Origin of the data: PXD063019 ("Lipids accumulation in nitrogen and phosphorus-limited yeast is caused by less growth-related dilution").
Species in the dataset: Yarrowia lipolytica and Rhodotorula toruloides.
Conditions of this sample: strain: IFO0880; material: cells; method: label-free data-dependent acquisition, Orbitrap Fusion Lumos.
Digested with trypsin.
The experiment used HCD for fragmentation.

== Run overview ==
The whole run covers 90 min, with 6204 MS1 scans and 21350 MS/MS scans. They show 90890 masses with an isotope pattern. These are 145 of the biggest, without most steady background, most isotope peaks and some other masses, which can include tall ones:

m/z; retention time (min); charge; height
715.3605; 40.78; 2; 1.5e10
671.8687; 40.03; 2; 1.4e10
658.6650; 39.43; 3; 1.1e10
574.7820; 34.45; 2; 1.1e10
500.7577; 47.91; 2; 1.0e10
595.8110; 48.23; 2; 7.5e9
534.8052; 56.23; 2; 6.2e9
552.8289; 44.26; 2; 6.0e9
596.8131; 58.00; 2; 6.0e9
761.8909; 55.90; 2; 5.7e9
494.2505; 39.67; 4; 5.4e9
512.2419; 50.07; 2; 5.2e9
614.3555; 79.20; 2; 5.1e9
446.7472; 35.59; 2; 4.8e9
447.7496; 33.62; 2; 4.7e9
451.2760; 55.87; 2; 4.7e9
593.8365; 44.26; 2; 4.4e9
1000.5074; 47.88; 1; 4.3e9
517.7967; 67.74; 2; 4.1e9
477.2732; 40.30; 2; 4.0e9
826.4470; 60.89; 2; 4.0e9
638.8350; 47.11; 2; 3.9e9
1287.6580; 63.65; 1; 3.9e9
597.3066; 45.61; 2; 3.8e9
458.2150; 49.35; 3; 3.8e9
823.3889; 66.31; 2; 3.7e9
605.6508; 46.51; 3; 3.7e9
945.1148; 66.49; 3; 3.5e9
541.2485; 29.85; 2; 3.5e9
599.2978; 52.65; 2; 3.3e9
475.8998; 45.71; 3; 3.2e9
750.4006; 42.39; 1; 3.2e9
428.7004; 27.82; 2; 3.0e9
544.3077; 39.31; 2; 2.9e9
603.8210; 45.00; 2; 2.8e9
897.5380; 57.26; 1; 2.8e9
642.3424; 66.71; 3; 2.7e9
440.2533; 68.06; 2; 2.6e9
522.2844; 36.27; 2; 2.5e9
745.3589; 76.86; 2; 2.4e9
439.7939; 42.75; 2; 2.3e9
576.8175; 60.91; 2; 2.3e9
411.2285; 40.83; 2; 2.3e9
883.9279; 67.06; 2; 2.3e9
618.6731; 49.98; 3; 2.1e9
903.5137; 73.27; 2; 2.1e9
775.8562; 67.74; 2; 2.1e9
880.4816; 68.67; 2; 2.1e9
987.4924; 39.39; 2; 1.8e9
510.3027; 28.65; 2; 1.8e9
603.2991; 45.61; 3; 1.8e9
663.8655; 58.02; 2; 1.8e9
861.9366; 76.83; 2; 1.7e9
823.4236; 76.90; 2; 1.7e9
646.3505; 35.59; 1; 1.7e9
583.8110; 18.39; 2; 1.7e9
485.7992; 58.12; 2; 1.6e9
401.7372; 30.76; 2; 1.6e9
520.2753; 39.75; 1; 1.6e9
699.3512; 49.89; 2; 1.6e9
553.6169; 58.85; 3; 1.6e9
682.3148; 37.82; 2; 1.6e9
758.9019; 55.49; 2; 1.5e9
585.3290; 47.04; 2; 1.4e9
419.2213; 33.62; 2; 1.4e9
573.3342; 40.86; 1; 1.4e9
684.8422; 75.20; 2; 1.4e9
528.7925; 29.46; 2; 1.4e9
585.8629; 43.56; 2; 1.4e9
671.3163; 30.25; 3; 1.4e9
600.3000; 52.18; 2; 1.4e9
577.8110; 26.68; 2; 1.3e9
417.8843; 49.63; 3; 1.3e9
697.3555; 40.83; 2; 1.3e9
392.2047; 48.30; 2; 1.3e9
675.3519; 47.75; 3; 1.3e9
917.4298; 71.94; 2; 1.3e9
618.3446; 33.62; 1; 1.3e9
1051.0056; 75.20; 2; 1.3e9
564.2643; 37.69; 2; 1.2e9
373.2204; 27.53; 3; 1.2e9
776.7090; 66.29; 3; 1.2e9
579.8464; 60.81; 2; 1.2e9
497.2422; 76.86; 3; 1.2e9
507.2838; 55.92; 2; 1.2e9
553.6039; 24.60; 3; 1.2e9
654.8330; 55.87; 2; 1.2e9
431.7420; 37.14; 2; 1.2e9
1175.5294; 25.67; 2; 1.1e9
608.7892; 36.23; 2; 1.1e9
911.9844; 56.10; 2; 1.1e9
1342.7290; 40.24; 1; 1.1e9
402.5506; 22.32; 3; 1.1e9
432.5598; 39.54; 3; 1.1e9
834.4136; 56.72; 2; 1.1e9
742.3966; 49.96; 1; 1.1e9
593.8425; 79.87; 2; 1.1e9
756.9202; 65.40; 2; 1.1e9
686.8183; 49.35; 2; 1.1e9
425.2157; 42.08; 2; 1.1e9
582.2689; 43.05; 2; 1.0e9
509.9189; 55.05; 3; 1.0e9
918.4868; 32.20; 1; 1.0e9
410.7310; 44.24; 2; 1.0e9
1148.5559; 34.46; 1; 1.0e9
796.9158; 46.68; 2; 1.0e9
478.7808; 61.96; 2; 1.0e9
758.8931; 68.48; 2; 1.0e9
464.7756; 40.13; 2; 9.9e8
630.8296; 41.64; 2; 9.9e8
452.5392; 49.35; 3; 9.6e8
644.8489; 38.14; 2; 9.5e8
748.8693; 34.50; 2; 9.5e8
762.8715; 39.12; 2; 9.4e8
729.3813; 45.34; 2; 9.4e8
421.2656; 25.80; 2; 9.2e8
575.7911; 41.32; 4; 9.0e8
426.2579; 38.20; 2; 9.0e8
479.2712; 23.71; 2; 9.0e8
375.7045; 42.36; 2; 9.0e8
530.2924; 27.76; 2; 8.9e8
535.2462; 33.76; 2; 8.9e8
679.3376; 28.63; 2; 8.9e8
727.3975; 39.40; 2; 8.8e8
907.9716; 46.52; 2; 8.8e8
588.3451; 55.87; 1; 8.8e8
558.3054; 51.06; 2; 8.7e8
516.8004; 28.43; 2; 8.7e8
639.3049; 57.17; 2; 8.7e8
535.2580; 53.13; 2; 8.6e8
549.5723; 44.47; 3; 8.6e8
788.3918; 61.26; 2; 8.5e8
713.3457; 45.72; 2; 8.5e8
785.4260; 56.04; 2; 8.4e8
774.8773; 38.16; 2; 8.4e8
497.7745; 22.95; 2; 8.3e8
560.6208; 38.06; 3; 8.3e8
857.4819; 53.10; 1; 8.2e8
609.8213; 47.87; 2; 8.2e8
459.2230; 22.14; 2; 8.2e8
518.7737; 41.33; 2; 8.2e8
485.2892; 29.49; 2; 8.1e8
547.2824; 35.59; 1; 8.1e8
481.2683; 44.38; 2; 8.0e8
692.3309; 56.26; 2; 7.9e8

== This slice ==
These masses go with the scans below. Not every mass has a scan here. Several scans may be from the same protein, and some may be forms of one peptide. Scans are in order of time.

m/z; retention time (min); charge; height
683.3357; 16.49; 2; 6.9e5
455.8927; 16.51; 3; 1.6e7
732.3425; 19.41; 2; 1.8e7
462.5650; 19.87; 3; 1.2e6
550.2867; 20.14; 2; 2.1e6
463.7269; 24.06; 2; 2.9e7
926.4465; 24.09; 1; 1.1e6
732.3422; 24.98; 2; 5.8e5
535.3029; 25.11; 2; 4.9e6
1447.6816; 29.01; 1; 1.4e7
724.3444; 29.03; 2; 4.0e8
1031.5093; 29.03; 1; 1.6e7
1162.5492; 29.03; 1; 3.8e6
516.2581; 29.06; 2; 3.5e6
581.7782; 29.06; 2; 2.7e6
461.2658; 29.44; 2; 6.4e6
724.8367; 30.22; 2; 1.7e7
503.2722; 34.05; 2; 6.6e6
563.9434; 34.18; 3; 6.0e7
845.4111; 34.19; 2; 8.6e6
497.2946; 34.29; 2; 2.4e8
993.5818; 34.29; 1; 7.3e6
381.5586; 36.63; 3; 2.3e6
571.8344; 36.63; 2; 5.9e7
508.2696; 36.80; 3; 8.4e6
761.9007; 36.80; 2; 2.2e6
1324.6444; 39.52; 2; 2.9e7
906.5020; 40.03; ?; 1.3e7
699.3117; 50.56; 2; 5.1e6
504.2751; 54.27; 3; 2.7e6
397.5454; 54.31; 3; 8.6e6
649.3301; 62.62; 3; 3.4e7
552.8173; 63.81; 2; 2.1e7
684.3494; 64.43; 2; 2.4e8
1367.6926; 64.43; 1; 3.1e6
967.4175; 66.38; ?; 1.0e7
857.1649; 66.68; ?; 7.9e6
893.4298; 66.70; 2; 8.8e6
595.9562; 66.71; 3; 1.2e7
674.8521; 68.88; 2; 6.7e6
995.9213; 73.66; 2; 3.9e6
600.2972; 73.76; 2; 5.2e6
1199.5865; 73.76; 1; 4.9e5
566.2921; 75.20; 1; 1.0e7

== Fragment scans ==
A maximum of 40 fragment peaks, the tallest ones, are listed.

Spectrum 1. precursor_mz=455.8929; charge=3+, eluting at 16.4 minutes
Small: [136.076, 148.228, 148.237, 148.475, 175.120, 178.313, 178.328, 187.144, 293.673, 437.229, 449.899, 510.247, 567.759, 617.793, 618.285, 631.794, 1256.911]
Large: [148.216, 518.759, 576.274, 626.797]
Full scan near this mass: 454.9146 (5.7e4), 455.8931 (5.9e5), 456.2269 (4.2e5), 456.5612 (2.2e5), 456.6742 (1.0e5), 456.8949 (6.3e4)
Top candidate: LTDYYQNHRR
Confidence: high, 95%
Peak annotations:
626.80  y9++
576.27  y8++
518.76  y7++
618.29  y9-NH3++
187.14  a2
437.23  y6++
617.79  y9-H2O++
510.25  y7-NH3++
567.76  y8-NH3++
175.12  y1
136.08  immonium Y

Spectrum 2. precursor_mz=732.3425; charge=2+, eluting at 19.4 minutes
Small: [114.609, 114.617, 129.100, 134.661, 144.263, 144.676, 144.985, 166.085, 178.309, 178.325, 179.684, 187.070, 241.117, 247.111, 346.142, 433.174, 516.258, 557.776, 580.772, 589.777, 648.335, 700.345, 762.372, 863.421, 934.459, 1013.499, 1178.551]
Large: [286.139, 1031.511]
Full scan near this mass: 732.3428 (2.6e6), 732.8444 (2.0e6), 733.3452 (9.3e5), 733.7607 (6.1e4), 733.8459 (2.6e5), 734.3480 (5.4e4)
Top candidate: DAVM(+15.99)PATNGAGSSAAK
Confidence: high, 90%
Peak annotations:
1031.51  y12
286.14  b3
589.78  y13++
433.17  b4
700.35  precursor-CH4SO++
516.26  y12++
863.42  y10
1178.55  y13
648.34  y8
557.78  y13-CH4SO++
187.07  b2
247.11  int(VM(+15.99))
762.37  y9
934.46  y11
1013.50  y12-H2O
580.77  y13-H2O++

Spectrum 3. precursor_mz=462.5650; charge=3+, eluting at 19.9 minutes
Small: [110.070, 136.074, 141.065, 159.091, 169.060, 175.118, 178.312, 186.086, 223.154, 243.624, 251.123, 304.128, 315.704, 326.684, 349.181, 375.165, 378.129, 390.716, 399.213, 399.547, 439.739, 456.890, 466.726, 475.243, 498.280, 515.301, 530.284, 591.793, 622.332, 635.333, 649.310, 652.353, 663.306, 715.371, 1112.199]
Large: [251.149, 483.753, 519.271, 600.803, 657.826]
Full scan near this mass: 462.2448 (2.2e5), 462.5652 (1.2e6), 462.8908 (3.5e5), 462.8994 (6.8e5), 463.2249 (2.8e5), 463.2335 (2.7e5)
Top candidate: ANYAWQHPSRR
Confidence: very high, 99%
Peak annotations:
600.80  y9++
483.75  y7++
519.27  y8++
657.83  y10++
186.09  b2
110.07  immonium H
136.07  immonium Y
175.12  y1
649.31  y10-NH3++
169.06  b2-NH3
475.24  y7-NH3++
515.30  y4
326.68  y5++
390.72  y6++
159.09  immonium W
498.28  y4-NH3
635.33  y5-NH3
591.79  y9-H2O++
652.35  y5
456.89  precursor-NH3+++

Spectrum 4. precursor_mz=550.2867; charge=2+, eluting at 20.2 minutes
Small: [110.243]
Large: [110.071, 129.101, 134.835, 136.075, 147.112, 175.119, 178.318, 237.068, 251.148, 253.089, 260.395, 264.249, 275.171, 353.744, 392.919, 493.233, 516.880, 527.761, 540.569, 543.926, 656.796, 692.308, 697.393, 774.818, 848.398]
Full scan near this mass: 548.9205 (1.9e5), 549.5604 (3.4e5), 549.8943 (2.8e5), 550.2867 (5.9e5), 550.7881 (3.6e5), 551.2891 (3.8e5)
Top candidate: no confident match

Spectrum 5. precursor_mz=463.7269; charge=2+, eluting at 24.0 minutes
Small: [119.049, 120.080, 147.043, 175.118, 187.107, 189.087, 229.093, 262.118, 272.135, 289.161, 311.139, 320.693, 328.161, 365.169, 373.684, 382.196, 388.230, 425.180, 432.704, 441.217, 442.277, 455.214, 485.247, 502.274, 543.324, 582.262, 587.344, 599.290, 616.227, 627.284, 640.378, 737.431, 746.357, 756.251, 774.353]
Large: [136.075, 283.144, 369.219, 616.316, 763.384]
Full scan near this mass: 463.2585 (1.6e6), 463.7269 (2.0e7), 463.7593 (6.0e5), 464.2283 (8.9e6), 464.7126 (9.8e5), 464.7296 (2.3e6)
Top candidate: YFNNVNR
Confidence: very high, 99%
Peak annotations:
616.32  y5
136.08  immonium Y
283.14  a2
763.38  y6
120.08  immonium F
502.27  y4
599.29  y5-NH3
311.14  b2
289.16  y2
746.36  y6-NH3
388.23  y3
175.12  y1
455.21  precursor-NH3++
382.20  y6++
262.12  int(FN)
229.09  int(NN)
272.14  y2-NH3
485.25  y4-NH3
328.16  int(NNV)
425.18  b3
373.68  y6-NH3++

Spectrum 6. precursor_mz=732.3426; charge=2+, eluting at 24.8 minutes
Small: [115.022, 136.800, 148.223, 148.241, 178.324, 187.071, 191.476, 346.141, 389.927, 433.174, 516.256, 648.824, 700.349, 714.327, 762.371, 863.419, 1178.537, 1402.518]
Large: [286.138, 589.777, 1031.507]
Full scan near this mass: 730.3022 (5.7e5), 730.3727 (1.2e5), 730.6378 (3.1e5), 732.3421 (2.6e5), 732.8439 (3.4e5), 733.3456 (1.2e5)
The same precursor as scan 2, but 5 min later. Recurring here: that scan's b3, b4, y9, y10, y12, y12++, y13 and y13++.
Top candidate: DAVM(+15.99)PATNGAGSSAAK
Confidence: high, 90%
Peak annotations:
1031.51  y12
286.14  b3
589.78  y13++
433.17  b4
863.42  y10
516.26  y12++
1178.54  y13
762.37  y9
187.07  b2

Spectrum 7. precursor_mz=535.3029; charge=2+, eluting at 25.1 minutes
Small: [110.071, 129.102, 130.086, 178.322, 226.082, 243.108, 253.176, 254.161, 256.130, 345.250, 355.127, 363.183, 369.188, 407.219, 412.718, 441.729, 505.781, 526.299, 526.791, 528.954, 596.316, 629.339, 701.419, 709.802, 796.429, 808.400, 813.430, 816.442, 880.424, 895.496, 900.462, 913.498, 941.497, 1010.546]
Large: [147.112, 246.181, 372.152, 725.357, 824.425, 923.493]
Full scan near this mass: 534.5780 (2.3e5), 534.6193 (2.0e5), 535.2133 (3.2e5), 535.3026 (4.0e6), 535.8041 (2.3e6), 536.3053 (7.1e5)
Top candidate: RPDAGVEVVK
Confidence: very high, 99%
Peak annotations:
824.43  b8
725.36  b7
923.49  b9
147.11  y1
246.18  y2
130.09  y1-NH3
129.10  y1-H2O
895.50  a9
369.19  b3
526.79  precursor-NH3++
526.30  precursor-H2O++
701.42  y7
412.72  b8++
363.18  b7++
345.25  y3
596.32  b6
913.50  y9
254.16  b2
796.43  a8
816.44  y8

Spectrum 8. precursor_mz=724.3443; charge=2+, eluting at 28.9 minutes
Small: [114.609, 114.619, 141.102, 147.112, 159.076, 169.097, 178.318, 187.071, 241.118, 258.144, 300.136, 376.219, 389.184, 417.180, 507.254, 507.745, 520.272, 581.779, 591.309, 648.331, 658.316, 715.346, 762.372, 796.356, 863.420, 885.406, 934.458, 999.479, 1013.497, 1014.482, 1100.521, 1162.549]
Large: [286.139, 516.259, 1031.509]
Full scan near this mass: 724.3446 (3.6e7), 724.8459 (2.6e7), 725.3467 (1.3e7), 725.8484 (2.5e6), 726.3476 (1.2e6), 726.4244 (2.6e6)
Compared with scan 2, this peptide measures about 16.00 Da lighter. The peaks in common include that scan's b2, b3, y8, y9, y10, y11, y12 and y12++. Shifted by that mass, divided by the ion's charge: that scan's b4 to 417.18, y13 to 1162.55, y13++ to 581.78.
Top candidate: DAVMPATNGAGSSAAK
Confidence: very high, 99%
Peak annotations:
1031.51  y12
286.14  b3
516.26  y12++
581.78  y13++
187.07  b2
1162.55  y13
863.42  y10
934.46  y11
507.25  y12-H2O++
159.08  a2
762.37  y9
648.33  y8
417.18  b4
1013.50  y12-H2O
520.27  y6
258.14  a3
1014.48  y12-NH3
591.31  y7
169.10  int(PA)
507.75  y12-NH3++
658.32  y15-NH3++
376.22  y4
141.10  int(PA-CO)
715.35  precursor-H2O++
147.11  y1
389.18  a4
300.14  int(MPA)

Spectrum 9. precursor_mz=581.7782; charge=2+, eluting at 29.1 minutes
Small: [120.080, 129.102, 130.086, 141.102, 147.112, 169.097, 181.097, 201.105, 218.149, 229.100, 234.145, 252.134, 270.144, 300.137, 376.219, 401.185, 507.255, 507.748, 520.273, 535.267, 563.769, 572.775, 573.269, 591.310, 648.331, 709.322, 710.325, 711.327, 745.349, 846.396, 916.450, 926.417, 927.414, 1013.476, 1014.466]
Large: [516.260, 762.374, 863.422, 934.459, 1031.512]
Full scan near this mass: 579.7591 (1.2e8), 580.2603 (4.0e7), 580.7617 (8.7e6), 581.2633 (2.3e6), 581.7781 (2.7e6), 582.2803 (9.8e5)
Compared with scan 8, the neutral mass is about 285.13 Da lighter. The two peak together, so the shorter may have broken off the longer in the ion source. Recurring here: scan 8's y6, y7, y8, y9, y10, y11, y12 and y12++.
Top candidate: MPATNGAGSSAAK
Confidence: very high, 99%
Peak annotations:
516.26  y12++
934.46  y11
863.42  y10
762.37  y9
1031.51  y12
648.33  y8
300.14  b3
507.26  y12-H2O++
572.78  precursor-H2O++
520.27  y6
201.11  a2
169.10  int(PA)
229.10  b2
147.11  y1
507.75  y12-NH3++
573.27  precursor-NH3++
129.10  y1-H2O
270.14  int(PAT)
591.31  y7
141.10  int(PA-CO)
218.15  y2
252.13  int(PAT-H2O)
401.19  b4
130.09  y1-NH3
376.22  y4
916.45  y11-H2O
846.40  y10-NH3
745.35  y9-NH3

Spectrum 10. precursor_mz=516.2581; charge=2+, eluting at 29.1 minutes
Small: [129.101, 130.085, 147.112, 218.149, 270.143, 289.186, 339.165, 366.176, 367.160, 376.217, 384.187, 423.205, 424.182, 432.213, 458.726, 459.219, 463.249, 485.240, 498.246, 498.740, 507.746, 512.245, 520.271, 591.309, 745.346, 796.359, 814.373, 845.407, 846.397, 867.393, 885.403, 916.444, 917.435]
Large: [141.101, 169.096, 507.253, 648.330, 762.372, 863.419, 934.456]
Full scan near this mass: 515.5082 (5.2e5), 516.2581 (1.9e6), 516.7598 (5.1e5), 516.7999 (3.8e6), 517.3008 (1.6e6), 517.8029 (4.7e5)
Relative to scan 9, the neutral mass is about 131.04 Da lighter. The two peak together, so the shorter may have broken off the longer in the ion source. Shared peaks include that scan's y2, y4, y6, y7, y8, y9, y10 and y11. Moved by the same mass: that scan's b3 to 169.10 (b2 here), b4 to 270.14 (b3 here).
Top candidate: PATNGAGSSAAK
Confidence: very high, 99%
Peak annotations:
863.42  y10
507.25  precursor-H2O++
169.10  b2
934.46  y11
141.10  a2
648.33  y8
762.37  y9
507.75  precursor-NH3++
520.27  y6
270.14  b3
591.31  y7
147.11  y1
218.15  y2
384.19  b4
129.10  y1-H2O
846.40  y10-NH3
424.18  b5-NH3
845.41  y10-H2O
458.73  y11-H2O++
130.09  y1-NH3
432.21  y10++
376.22  y4
917.44  y11-NH3
885.40  b11
796.36  b10-H2O
867.39  b11-H2O
916.44  y11-H2O
459.22  y11-NH3++
366.18  b4-H2O
745.35  y9-NH3
289.19  y3
463.25  y5
814.37  b10
367.16  b4-NH3
512.25  b6

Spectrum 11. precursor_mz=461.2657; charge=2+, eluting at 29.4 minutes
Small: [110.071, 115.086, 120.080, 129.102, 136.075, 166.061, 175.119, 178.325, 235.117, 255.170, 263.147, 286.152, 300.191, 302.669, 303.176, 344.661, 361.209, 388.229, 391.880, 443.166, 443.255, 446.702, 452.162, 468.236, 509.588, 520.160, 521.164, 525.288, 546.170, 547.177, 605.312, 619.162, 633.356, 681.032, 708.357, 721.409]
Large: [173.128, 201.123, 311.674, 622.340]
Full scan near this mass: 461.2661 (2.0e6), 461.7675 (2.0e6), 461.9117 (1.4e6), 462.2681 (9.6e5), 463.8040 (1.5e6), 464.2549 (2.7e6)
Top candidate: SLVPHVNR
Confidence: very high, 99%
Peak annotations:
622.34  y5
311.67  y5++
201.12  b2
173.13  a2
263.15  y4++
361.21  y6++
721.41  y6
525.29  y4
175.12  y1
388.23  y3
300.19  b3
235.12  int(PH)
110.07  immonium H
605.31  y5-NH3

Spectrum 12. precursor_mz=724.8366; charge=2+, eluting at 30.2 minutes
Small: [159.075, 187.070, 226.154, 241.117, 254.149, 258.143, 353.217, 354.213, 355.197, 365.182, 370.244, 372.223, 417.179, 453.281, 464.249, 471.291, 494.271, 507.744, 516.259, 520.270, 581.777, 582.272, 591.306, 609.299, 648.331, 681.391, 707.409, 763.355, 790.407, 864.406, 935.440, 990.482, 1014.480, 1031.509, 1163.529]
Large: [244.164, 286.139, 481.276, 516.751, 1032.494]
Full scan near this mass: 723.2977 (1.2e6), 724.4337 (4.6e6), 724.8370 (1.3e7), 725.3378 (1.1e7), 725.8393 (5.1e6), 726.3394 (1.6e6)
Against scan 8, the neutral mass is about 0.98 Da heavier. Shared peaks include that scan's b2, b3, b4, y6, y7 and y8. Shifted by that mass, divided by the ion's charge: scan 8's y9 to 763.36, y10 to 864.41, y11 to 935.44, y12 to 1032.49, y12++ to 516.75.
Top candidate: DAVMPATN(+0.98)GAGSSAAK
Confidence: very high, 99%
Peak annotations:
1032.49  y12
286.14  b3
516.75  y12++
582.27  y13++
187.07  b2
648.33  y8
1163.53  y13
864.41  y10
763.36  y9
417.18  b4
159.08  a2
1014.48  y12-H2O
935.44  y11
507.74  y12-H2O++
520.27  y6
591.31  y7
258.14  a3

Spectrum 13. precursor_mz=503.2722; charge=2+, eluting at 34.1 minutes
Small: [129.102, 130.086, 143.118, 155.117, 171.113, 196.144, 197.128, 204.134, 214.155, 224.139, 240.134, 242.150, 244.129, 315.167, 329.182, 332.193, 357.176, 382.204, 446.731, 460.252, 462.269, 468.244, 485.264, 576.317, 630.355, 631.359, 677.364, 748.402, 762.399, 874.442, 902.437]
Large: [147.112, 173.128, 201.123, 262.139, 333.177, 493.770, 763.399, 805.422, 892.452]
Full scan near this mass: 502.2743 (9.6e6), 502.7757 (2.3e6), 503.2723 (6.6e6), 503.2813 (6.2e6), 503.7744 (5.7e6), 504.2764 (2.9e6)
Top candidate: LSGATNMAIK
Confidence: very high, 99%
Peak annotations:
805.42  y8
892.45  y9
173.13  a2
201.12  b2
147.11  y1
677.36  y6
129.10  y1-H2O
240.13  b3-H2O
748.40  y7
874.44  y9-H2O
576.32  y5
130.09  y1-NH3
446.73  y9++
462.27  y4
329.18  b4

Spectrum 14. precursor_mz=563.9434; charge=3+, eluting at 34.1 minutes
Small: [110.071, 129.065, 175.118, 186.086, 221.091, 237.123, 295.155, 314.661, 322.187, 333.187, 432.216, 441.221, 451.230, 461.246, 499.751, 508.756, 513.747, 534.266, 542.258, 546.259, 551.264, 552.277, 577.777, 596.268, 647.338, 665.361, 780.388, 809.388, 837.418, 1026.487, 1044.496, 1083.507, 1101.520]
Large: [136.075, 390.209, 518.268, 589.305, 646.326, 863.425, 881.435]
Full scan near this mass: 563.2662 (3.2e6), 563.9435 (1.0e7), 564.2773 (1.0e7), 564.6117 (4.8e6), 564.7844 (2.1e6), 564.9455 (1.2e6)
Top candidate: AIHETLDTYGAGAGGTR
Confidence: very high, 99%
Peak annotations:
646.33  y8
518.27  y6
136.08  immonium Y
390.21  y4
881.44  b8
863.43  b8-H2O
589.31  y7
461.25  y5
780.39  b7
1101.52  b10
809.39  y9
551.26  b10++
665.36  b6
552.28  b5
542.26  b10-H2O++
441.22  b8++
451.23  b4
322.19  b3
1026.49  b9-H2O
432.22  b8-H2O++
333.19  y3
129.07  int(GA)
513.75  b9-H2O++
221.09  int(YG)
175.12  y1
1044.50  b9
1083.51  b10-H2O
314.66  y8-H2O++
534.27  b5-H2O
186.09  int(GAG)
577.78  b11-H2O++
110.07  immonium H
295.16  y7++

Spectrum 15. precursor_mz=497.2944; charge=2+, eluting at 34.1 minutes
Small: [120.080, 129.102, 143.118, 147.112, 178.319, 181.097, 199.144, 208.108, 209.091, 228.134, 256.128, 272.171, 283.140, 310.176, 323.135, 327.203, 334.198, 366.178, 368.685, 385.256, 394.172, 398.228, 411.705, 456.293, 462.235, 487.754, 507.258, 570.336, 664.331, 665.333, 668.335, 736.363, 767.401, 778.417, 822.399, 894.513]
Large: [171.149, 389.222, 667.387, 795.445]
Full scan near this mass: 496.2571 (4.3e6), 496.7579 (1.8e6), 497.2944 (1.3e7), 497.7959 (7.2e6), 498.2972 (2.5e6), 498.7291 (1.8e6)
Top candidate: VVQPNALPR
Confidence: very high, 99%
Peak annotations:
667.39  y6
795.45  y7
171.15  a2
199.14  b2
272.17  y2
327.20  b3
334.20  y6++
778.42  y7-NH3
385.26  y3
228.13  int(VQ)
310.18  b3-NH3
570.34  y5
398.23  y7++
456.29  y4
894.51  y8
283.14  int(PNA)

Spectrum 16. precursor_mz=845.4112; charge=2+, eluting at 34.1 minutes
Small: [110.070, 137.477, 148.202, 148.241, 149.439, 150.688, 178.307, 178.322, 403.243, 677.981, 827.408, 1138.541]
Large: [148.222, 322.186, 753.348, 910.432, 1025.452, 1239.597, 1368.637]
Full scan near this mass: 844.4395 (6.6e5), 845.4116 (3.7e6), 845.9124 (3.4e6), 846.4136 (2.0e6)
Top candidate: AIHETLDTYGAGAGGTR
Confidence: high, 90%
Peak annotations:
753.35  y15++
1239.60  y13
1025.45  y11
910.43  y10
322.19  b3
1368.64  y14
1138.54  y12
110.07  immonium H

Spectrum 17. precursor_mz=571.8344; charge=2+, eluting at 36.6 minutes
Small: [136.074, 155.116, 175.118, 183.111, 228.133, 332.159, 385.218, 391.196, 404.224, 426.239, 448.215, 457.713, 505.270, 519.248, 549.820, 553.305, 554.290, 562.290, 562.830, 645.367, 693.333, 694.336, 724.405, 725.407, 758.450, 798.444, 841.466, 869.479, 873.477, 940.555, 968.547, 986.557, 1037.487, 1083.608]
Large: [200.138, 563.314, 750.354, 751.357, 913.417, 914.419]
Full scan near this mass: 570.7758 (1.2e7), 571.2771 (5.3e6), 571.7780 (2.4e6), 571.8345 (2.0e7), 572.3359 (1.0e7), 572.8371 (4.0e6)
Top candidate: RLDIAAGTAVR
Confidence: very high, 99%
Peak annotations:
563.31  precursor-NH3++
758.45  y8
385.22  b3
175.12  y1
968.55  b10
869.48  b9
562.83  precursor-H2O++
986.56  y10
873.48  y9
940.56  a10
645.37  y7
426.24  b9-H2O++
798.44  b8

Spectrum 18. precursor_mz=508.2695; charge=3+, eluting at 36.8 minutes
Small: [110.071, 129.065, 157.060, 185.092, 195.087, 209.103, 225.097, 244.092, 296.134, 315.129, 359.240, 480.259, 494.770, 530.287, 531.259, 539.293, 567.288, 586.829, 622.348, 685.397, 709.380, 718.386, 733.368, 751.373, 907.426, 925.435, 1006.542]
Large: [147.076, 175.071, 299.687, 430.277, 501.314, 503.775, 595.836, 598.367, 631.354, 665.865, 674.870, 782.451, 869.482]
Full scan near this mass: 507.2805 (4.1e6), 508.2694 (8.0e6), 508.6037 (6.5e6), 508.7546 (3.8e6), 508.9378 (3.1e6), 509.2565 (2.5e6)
Top candidate: SSSALAHSPSPAALAR
Confidence: very high, 99%
Peak annotations:
674.87  y14++
782.45  y8
598.37  y6
299.69  y6++
869.48  y9
147.08  a2
665.87  y14-H2O++
631.35  y13++
175.07  b2
501.31  y5
595.84  y12++
430.28  y4
503.78  y10++
539.29  y11++
925.44  b10
718.39  y15++
494.77  y10-H2O++
244.09  b3-H2O
1006.54  y10
110.07  immonium H
622.35  y13-H2O++
685.40  y7
907.43  b10-H2O
157.06  b2-H2O
359.24  y3
530.29  y11-H2O++
586.83  y12-H2O++
225.10  int(HS)
185.09  int(SP)
209.10  int(AH)
709.38  y15-H2O++
315.13  b4-H2O
296.13  int(AHS)

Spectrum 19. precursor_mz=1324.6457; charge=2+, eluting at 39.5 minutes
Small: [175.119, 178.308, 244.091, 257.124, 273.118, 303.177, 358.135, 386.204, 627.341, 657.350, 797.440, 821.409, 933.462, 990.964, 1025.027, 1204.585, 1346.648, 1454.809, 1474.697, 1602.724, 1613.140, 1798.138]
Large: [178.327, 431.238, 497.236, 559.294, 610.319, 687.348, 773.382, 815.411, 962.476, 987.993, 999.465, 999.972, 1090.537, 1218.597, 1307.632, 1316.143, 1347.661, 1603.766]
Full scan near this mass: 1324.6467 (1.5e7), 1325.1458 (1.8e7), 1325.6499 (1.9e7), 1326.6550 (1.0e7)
Top candidate: QLSGQLYQQQQQQQFQQQQQR
Confidence: very high, 99%
Peak annotations:
1316.14  precursor-NH3++
815.41  y6
687.35  y5
610.32  b6-NH3
962.48  y7
559.29  y4
1090.54  y8
773.38  b7-NH3
1218.60  y9
431.24  y3
497.24  b5-NH3
1347.66  y10 isotope
175.12  y1
1346.65  y10
303.18  y2
1474.70  y11
386.20  b4
273.12  int(SGQ)
627.34  b6
257.12  int(QQ)

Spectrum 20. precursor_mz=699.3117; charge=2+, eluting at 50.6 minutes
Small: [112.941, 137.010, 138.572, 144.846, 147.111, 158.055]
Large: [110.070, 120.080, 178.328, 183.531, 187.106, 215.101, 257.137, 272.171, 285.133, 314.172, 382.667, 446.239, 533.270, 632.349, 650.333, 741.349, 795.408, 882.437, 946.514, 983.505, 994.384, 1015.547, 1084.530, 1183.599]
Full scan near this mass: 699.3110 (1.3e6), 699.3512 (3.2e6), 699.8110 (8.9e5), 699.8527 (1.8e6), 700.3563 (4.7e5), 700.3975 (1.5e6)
Top candidate: no reliable match
Some peaks fit a peptide that may have been co-isolated: DVVTTSYVSPAMK/2 at m/z 699.35, with y1 147.11, b2 215.10, b3 314.17, y7 795.41, y8 882.44, y10 1084.53, y11 1183.60

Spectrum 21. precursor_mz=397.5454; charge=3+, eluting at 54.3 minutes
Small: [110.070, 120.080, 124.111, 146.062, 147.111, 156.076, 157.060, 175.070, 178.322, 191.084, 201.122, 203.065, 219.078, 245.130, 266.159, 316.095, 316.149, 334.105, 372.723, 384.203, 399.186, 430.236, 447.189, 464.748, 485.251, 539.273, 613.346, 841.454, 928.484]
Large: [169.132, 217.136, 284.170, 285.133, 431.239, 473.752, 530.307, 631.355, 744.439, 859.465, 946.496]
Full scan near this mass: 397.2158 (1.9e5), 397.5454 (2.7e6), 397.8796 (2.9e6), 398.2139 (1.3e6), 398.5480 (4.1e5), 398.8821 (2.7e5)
Top candidate: LMSDLTVFHK
Confidence: very high, 99%
Peak annotations:
631.36  y5
217.14  a2
431.24  y3
284.17  y2
946.50  y8
530.31  y4
285.13  int(FH)
744.44  y6
859.47  y7
473.75  y8++
334.11  int(MSD)
110.07  immonium H
266.16  y2-H2O
203.07  int(SD)
447.19  b4
191.08  int(MS-CO)
175.07  int(SD-CO)
539.27  y9++
201.12  int(TV)
384.20  int(VFH)
245.13  b2
372.72  y6++
219.08  int(MS)
147.11  y1
613.35  y5-H2O
316.15  int(SDL)
464.75  y8-H2O++
316.10  int(MSD-H2O)
485.25  int(TVFH)
928.48  y8-H2O
430.24  y7++
120.08  immonium F
841.45  y7-H2O

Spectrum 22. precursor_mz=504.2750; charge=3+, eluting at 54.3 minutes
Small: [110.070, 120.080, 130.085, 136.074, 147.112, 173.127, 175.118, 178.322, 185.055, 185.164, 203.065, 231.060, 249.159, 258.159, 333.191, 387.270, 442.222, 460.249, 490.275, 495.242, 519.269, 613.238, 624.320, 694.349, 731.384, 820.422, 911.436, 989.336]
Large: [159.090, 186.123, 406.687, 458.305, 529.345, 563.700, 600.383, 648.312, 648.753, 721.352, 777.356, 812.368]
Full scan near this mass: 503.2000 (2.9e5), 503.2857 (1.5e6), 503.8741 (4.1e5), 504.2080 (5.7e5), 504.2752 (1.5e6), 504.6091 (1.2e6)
Top candidate: LFHNGQDVAAALVR
Confidence: high, 90%
Peak annotations:
600.38  y6
529.35  y5
812.37  b7
458.31  y4
406.69  b7++
120.08  immonium F
387.27  y3
911.44  b8
175.12  y1
110.07  immonium H

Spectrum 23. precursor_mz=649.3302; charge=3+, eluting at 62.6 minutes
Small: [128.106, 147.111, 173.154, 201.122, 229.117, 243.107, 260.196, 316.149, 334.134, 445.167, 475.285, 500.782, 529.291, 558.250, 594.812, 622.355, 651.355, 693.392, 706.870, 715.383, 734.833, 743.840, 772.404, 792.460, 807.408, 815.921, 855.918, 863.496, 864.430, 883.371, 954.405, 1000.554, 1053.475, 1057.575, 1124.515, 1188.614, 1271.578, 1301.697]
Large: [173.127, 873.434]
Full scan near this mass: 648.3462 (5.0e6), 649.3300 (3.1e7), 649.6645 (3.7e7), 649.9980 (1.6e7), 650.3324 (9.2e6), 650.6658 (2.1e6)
Top candidate: SIDSNQLMGHAVAFNTIK
Confidence: very high, 99%
Peak annotations:
873.43  y16++
173.13  a2
815.92  y15++
201.12  b2
864.43  y16-H2O++
1057.58  y10
772.40  y14++
1188.61  y11
693.39  y6
863.50  y8
651.36  y12++
594.81  y11++
715.38  y13++
792.46  y7
316.15  b3
529.29  y10++
1000.55  y9
1301.70  y12
445.17  int(DSNQ)
706.87  y13-NH3++
147.11  y1
622.36  y5
807.41  y15-NH3++
475.29  y4
260.20  y2
500.78  y9++
229.12  int(ID)
243.11  int(NQ)

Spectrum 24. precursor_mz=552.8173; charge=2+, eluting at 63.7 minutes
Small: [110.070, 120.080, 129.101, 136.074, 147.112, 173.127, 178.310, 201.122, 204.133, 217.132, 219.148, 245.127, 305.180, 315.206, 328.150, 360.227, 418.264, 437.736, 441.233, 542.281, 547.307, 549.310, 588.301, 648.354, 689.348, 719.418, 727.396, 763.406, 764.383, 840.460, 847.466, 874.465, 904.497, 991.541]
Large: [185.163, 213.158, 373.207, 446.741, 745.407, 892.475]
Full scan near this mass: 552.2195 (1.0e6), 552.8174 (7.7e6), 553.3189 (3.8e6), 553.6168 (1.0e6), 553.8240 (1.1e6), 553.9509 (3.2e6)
Top candidate: LVFPTEITGK
Confidence: very high, 99%
Peak annotations:
892.48  y8
745.41  y7
446.74  y8++
185.16  a2
213.16  b2
373.21  y7++
120.08  immonium F
648.35  y6
360.23  b3
991.54  y9
437.74  y8-H2O++
305.18  y3
418.26  y4
204.13  y2
874.47  y8-H2O
217.13  int(FP-CO)
245.13  int(FP)
727.40  y7-H2O
441.23  int(PTEI)
547.31  y5
147.11  y1
542.28  int(PTEIT)
328.15  int(PTE)
129.10  y1-H2O

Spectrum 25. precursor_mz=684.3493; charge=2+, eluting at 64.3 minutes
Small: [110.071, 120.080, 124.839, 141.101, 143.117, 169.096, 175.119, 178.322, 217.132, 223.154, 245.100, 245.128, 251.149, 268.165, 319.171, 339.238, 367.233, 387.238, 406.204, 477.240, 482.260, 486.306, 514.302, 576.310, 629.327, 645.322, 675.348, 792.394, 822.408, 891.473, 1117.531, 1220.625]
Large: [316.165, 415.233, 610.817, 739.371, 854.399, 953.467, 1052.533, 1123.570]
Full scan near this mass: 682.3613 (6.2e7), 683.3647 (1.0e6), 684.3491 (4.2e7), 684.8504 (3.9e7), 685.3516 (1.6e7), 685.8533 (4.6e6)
Top candidate: FPAVVDYVASGSR
Confidence: very high, 99%
Peak annotations:
953.47  y9
854.40  y8
610.82  y12++
1123.57  y11
1052.53  y10
316.17  b3
739.37  y7
415.23  b4
245.13  b2
387.24  a4
268.17  int(PAV)
217.13  a2
477.24  y5
169.10  int(PA)
576.31  y6
120.08  immonium F
514.30  b5
367.23  int(PAVV)
1220.63  y12
629.33  b6
406.20  y4
486.31  a5
482.26  int(PAVVD)
141.10  int(PA-CO)
675.35  precursor-H2O++
319.17  y3
645.32  int(PAVVDY)
792.39  b7
175.12  y1

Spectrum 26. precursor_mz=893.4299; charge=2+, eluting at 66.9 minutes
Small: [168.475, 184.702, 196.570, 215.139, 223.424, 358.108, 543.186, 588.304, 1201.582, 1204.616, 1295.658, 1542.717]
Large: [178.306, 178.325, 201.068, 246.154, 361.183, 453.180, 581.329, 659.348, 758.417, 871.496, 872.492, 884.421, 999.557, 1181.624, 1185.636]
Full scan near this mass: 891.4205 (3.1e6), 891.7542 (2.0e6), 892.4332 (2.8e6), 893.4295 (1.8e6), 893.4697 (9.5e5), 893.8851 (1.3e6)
Top candidate: EIC(+125.05)EGQ(+0.98)QLVANIDAR isolated at M+1
Confidence: high, 90%
Peak annotations:
659.35  y6
246.15  y2
758.42  y7
884.42  precursor-NH3++
872.49  y8 isotope
999.56  y9
453.18  b3-H2O
871.50  y8
1185.64  y11
361.18  y3
1542.72  y13
358.11  int(C(+125.05)E)
588.30  y5
215.14  a2

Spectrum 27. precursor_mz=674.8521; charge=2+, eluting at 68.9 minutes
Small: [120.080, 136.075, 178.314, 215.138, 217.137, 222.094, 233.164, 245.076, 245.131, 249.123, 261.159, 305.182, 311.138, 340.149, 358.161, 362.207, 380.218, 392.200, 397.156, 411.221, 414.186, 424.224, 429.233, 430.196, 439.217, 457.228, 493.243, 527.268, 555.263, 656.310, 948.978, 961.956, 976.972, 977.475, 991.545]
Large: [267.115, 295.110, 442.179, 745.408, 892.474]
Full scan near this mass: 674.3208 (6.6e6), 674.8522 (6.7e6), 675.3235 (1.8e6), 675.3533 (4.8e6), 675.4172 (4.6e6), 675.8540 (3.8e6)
Relative to scan 24, this peptide measures about 244.07 Da heavier. Recurring here: scan 24's y3, y7, y8 and y9. Shifted by that mass: that scan's b2 to 457.23 (b4 here).
Top candidate: EDLVFPTEITGK
Confidence: high, 90%
Peak annotations:
892.47  y8
745.41  y7
120.08  immonium F
358.16  b3
991.55  y9
245.08  b2
439.22  b4-H2O
340.15  b3-H2O
457.23  b4
429.23  a4
305.18  y3

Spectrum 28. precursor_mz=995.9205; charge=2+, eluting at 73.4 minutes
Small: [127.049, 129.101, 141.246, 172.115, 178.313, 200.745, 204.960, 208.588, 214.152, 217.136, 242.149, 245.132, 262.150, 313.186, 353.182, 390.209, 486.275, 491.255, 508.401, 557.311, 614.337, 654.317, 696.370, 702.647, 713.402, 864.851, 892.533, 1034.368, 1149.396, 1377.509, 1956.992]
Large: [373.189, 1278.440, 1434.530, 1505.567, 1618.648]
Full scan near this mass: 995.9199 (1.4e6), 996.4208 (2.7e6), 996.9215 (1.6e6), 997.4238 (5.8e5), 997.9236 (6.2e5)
Top candidate: not identified

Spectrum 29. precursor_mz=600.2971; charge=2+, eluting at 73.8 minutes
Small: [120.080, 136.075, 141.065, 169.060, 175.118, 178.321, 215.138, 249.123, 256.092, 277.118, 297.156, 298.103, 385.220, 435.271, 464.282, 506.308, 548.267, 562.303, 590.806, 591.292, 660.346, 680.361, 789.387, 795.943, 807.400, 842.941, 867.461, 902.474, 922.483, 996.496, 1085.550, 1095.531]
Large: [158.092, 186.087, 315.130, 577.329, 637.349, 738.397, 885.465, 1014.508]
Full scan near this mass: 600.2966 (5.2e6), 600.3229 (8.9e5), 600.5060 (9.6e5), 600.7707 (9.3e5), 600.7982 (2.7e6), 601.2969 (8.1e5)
Top candidate: NAEFTMAFLR
Confidence: very high, 99%
Peak annotations:
885.47  y7
1014.51  y8
738.40  y6
186.09  b2
315.13  b3
158.09  a2
637.35  y5
506.31  y4
175.12  y1
120.08  immonium F
249.12  int(FT)
435.27  y3
996.50  y8-H2O
169.06  b2-NH3
277.12  int(EF)
298.10  b3-NH3
591.29  precursor-H2O++
1085.55  y9
867.46  y7-H2O

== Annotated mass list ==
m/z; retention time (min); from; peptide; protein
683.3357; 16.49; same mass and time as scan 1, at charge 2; LTDYYQNHRR; BY PROTMAP: gi|647395795|emb|CDR37501.1| RHTO0S02e15654g1_1 [Rhodosporidium toruloides] (A0A0K3CA29)
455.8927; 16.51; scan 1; LTDYYQNHRR; BY PROTMAP: gi|647395795|emb|CDR37501.1| RHTO0S02e15654g1_1 [Rhodosporidium toruloides] (A0A0K3CA29)
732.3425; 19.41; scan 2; DAVM(+15.99)PATNGAGSSAAK; BY PROTMAP: gi|472586165|gb|EMS23693.1| transcription factor (Snd1/p100) [Rhodosporidium toruloides NP11] gi|647397749|emb|CDR40985.1| RHTO0S05e10352g1_1 [Rhodosporidium toruloides] (A0A0K3CKV6)
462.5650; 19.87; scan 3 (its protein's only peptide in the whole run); ANYAWQHPSRR; RHTO0S05e04104g1_1 (A0A061ASH1) (rests on one peptide)
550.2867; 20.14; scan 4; unknown; -
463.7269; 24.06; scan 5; YFNNVNR; 5-aminolevulinate synthase (A0A0K3CB84)
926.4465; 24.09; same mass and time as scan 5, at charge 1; YFNNVNR; 5-aminolevulinate synthase (A0A0K3CB84)
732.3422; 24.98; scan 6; DAVM(+15.99)PATNGAGSSAAK; BY PROTMAP: gi|472586165|gb|EMS23693.1| transcription factor (Snd1/p100) [Rhodosporidium toruloides NP11] gi|647397749|emb|CDR40985.1| RHTO0S05e10352g1_1 [Rhodosporidium toruloides] (A0A0K3CKV6)
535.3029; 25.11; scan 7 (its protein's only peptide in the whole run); RPDAGVEVVK; Sterol regulatory element-binding protein cleavage-activating protein (A0A061BJ56) (rests on one peptide)
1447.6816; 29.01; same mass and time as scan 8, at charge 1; DAVMPATNGAGSSAAK; BY PROTMAP: gi|472586165|gb|EMS23693.1| transcription factor (Snd1/p100) [Rhodosporidium toruloides NP11] gi|647397749|emb|CDR40985.1| RHTO0S05e10352g1_1 [Rhodosporidium toruloides] (A0A0K3CKV6)
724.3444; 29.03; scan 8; DAVMPATNGAGSSAAK; BY PROTMAP: gi|472586165|gb|EMS23693.1| transcription factor (Snd1/p100) [Rhodosporidium toruloides NP11] gi|647397749|emb|CDR40985.1| RHTO0S05e10352g1_1 [Rhodosporidium toruloides] (A0A0K3CKV6)
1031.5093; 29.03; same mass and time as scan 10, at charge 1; PATNGAGSSAAK; BY PROTMAP: gi|472586165|gb|EMS23693.1| transcription factor (Snd1/p100) [Rhodosporidium toruloides NP11] gi|647397749|emb|CDR40985.1| RHTO0S05e10352g1_1 [Rhodosporidium toruloides] (A0A0K3CKV6)
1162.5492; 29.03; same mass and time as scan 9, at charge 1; MPATNGAGSSAAK; BY PROTMAP: gi|472586165|gb|EMS23693.1| transcription factor (Snd1/p100) [Rhodosporidium toruloides NP11] gi|647397749|emb|CDR40985.1| RHTO0S05e10352g1_1 [Rhodosporidium toruloides] (A0A0K3CKV6)
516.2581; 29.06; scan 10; PATNGAGSSAAK; BY PROTMAP: gi|472586165|gb|EMS23693.1| transcription factor (Snd1/p100) [Rhodosporidium toruloides NP11] gi|647397749|emb|CDR40985.1| RHTO0S05e10352g1_1 [Rhodosporidium toruloides] (A0A0K3CKV6)
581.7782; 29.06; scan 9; MPATNGAGSSAAK; BY PROTMAP: gi|472586165|gb|EMS23693.1| transcription factor (Snd1/p100) [Rhodosporidium toruloides NP11] gi|647397749|emb|CDR40985.1| RHTO0S05e10352g1_1 [Rhodosporidium toruloides] (A0A0K3CKV6)
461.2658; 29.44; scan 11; SLVPHVNR; RHTO0S02e11210g1_1 (A0A061AQZ1)
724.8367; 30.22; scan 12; DAVMPATN(+0.98)GAGSSAAK; BY PROTMAP: gi|472586165|gb|EMS23693.1| transcription factor (Snd1/p100) [Rhodosporidium toruloides NP11] gi|647397749|emb|CDR40985.1| RHTO0S05e10352g1_1 [Rhodosporidium toruloides] (A0A0K3CKV6)
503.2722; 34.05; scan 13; LSGATNMAIK; RHTO0S02e11210g1_1 (A0A061AQZ1)
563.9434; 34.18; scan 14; AIHETLDTYGAGAGGTR; 5-aminolevulinate synthase (A0A0K3CB84)
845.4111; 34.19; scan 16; AIHETLDTYGAGAGGTR; 5-aminolevulinate synthase (A0A0K3CB84)
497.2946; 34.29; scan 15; VVQPNALPR; BY PROTMAP: gi|472586165|gb|EMS23693.1| transcription factor (Snd1/p100) [Rhodosporidium toruloides NP11] gi|647397749|emb|CDR40985.1| RHTO0S05e10352g1_1 [Rhodosporidium toruloides] (A0A0K3CKV6)
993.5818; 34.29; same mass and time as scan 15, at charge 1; VVQPNALPR; BY PROTMAP: gi|472586165|gb|EMS23693.1| transcription factor (Snd1/p100) [Rhodosporidium toruloides NP11] gi|647397749|emb|CDR40985.1| RHTO0S05e10352g1_1 [Rhodosporidium toruloides] (A0A0K3CKV6)
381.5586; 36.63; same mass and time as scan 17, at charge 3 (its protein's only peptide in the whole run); RLDIAAGTAVR; urease (A0A0K3CR89) (rests on one peptide)
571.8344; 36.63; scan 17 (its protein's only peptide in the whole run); RLDIAAGTAVR; urease (A0A0K3CR89) (rests on one peptide)
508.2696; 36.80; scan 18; SSSALAHSPSPAALAR; 5-aminolevulinate synthase (A0A0K3CB84)
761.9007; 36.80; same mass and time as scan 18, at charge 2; SSSALAHSPSPAALAR; 5-aminolevulinate synthase (A0A0K3CB84)
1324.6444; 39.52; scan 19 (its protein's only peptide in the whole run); QLSGQLYQQQQQQQFQQQQQR; BY PROTMAP: gi|472580810|gb|EMS18583.1| LisH dimerization motif containing protein [Rhodosporidium toruloides NP11] gi|647399845|emb|CDR44816.1| RHTO0S10e01178g1_1 [Rhodosporidium toruloides] (A0A0K3C9A1) (rests on one peptide)
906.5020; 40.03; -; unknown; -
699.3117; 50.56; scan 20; unknown; -
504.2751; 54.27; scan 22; LFHNGQDVAAALVR; BY PROTMAP: gi|472586165|gb|EMS23693.1| transcription factor (Snd1/p100) [Rhodosporidium toruloides NP11] gi|647397749|emb|CDR40985.1| RHTO0S05e10352g1_1 [Rhodosporidium toruloides] (A0A0K3CKV6)
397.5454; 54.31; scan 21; LMSDLTVFHK; BY PROTMAP: gi|472586165|gb|EMS23693.1| transcription factor (Snd1/p100) [Rhodosporidium toruloides NP11] gi|647397749|emb|CDR40985.1| RHTO0S05e10352g1_1 [Rhodosporidium toruloides] (A0A0K3CKV6)
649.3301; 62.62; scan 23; SIDSNQLMGHAVAFNTIK; BY PROTMAP: gi|647395795|emb|CDR37501.1| RHTO0S02e15654g1_1 [Rhodosporidium toruloides] (A0A0K3CA29)
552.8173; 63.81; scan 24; LVFPTEITGK; 40S ribosomal protein S7 (A0A0K3CAA8)
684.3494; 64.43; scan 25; FPAVVDYVASGSR; BY PROTMAP: gi|472586165|gb|EMS23693.1| transcription factor (Snd1/p100) [Rhodosporidium toruloides NP11] gi|647397749|emb|CDR40985.1| RHTO0S05e10352g1_1 [Rhodosporidium toruloides] (A0A0K3CKV6)
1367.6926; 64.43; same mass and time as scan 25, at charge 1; FPAVVDYVASGSR; BY PROTMAP: gi|472586165|gb|EMS23693.1| transcription factor (Snd1/p100) [Rhodosporidium toruloides NP11] gi|647397749|emb|CDR40985.1| RHTO0S05e10352g1_1 [Rhodosporidium toruloides] (A0A0K3CKV6)
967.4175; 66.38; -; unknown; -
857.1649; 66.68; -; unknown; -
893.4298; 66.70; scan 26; EIC(+125.05)EGQ(+0.98)QLVANIDAR isolated at M+1; BY PROTMAP: gi|472586165|gb|EMS23693.1| transcription factor (Snd1/p100) [Rhodosporidium toruloides NP11] gi|647397749|emb|CDR40985.1| RHTO0S05e10352g1_1 [Rhodosporidium toruloides] (A0A0K3CKV6)
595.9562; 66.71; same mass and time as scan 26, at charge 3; EIC(+125.05)EGQ(+0.98)QLVANIDAR isolated at M+1; BY PROTMAP: gi|472586165|gb|EMS23693.1| transcription factor (Snd1/p100) [Rhodosporidium toruloides NP11] gi|647397749|emb|CDR40985.1| RHTO0S05e10352g1_1 [Rhodosporidium toruloides] (A0A0K3CKV6)
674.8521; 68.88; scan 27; EDLVFPTEITGK; 40S ribosomal protein S7 (A0A0K3CAA8)
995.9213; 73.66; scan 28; unknown; -
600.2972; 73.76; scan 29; NAEFTMAFLR; RHTO0S02e11210g1_1 (A0A061AQZ1)
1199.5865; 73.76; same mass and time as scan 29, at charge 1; NAEFTMAFLR; RHTO0S02e11210g1_1 (A0A061AQZ1)
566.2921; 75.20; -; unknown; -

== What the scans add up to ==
- Scans 1 and 23: 2 peptides of BY PROTMAP: gi|647395795|emb|CDR37501.1| RHTO0S02e15654g1_1 [Rhodosporidium toruloides] (FGENESH: predicted gene_5.15, A0A0K3CA29). These scans cover residues 155-164 and 168-185 of its 392 residues.
- Scans 2, 6, 8, 9, 10, 12, 15, 21, 22, 25 and 26: 8 peptides of BY PROTMAP: gi|472586165|gb|EMS23693.1| transcription factor (Snd1/p100) [Rhodosporidium toruloides NP11] gi|647397749|emb|CDR40985.1| RHTO0S05e10352g1_1 [Rhodosporidium toruloides] (FGENESH: predicted gene_12.290, A0A0K3CKV6). These scans cover residues 29-37, 362-377, 547-559, 628-641, 734-743 and 844-858 of its 935 residues.
- Scans 5, 14, 16 and 18: 3 peptides of 5-aminolevulinate synthase (FGENESH: predicted gene_1.272, A0A0K3CB84). These scans cover residues 86-101, 189-195 and 232-248 of its 646 residues.
- Scans 11, 13 and 29: 3 peptides of RHTO0S02e11210g1_1 (RHTO0S_02e11210g, A0A061AQZ1). These scans cover residues 327-336, 381-388 and 647-656 of its 1102 residues.
- Scans 24 and 27: 2 peptides of 40S ribosomal protein S7 (FGENESH: predicted gene_2.500, A0A0K3CAA8). These scans cover residues 127-138 of its 187 residues.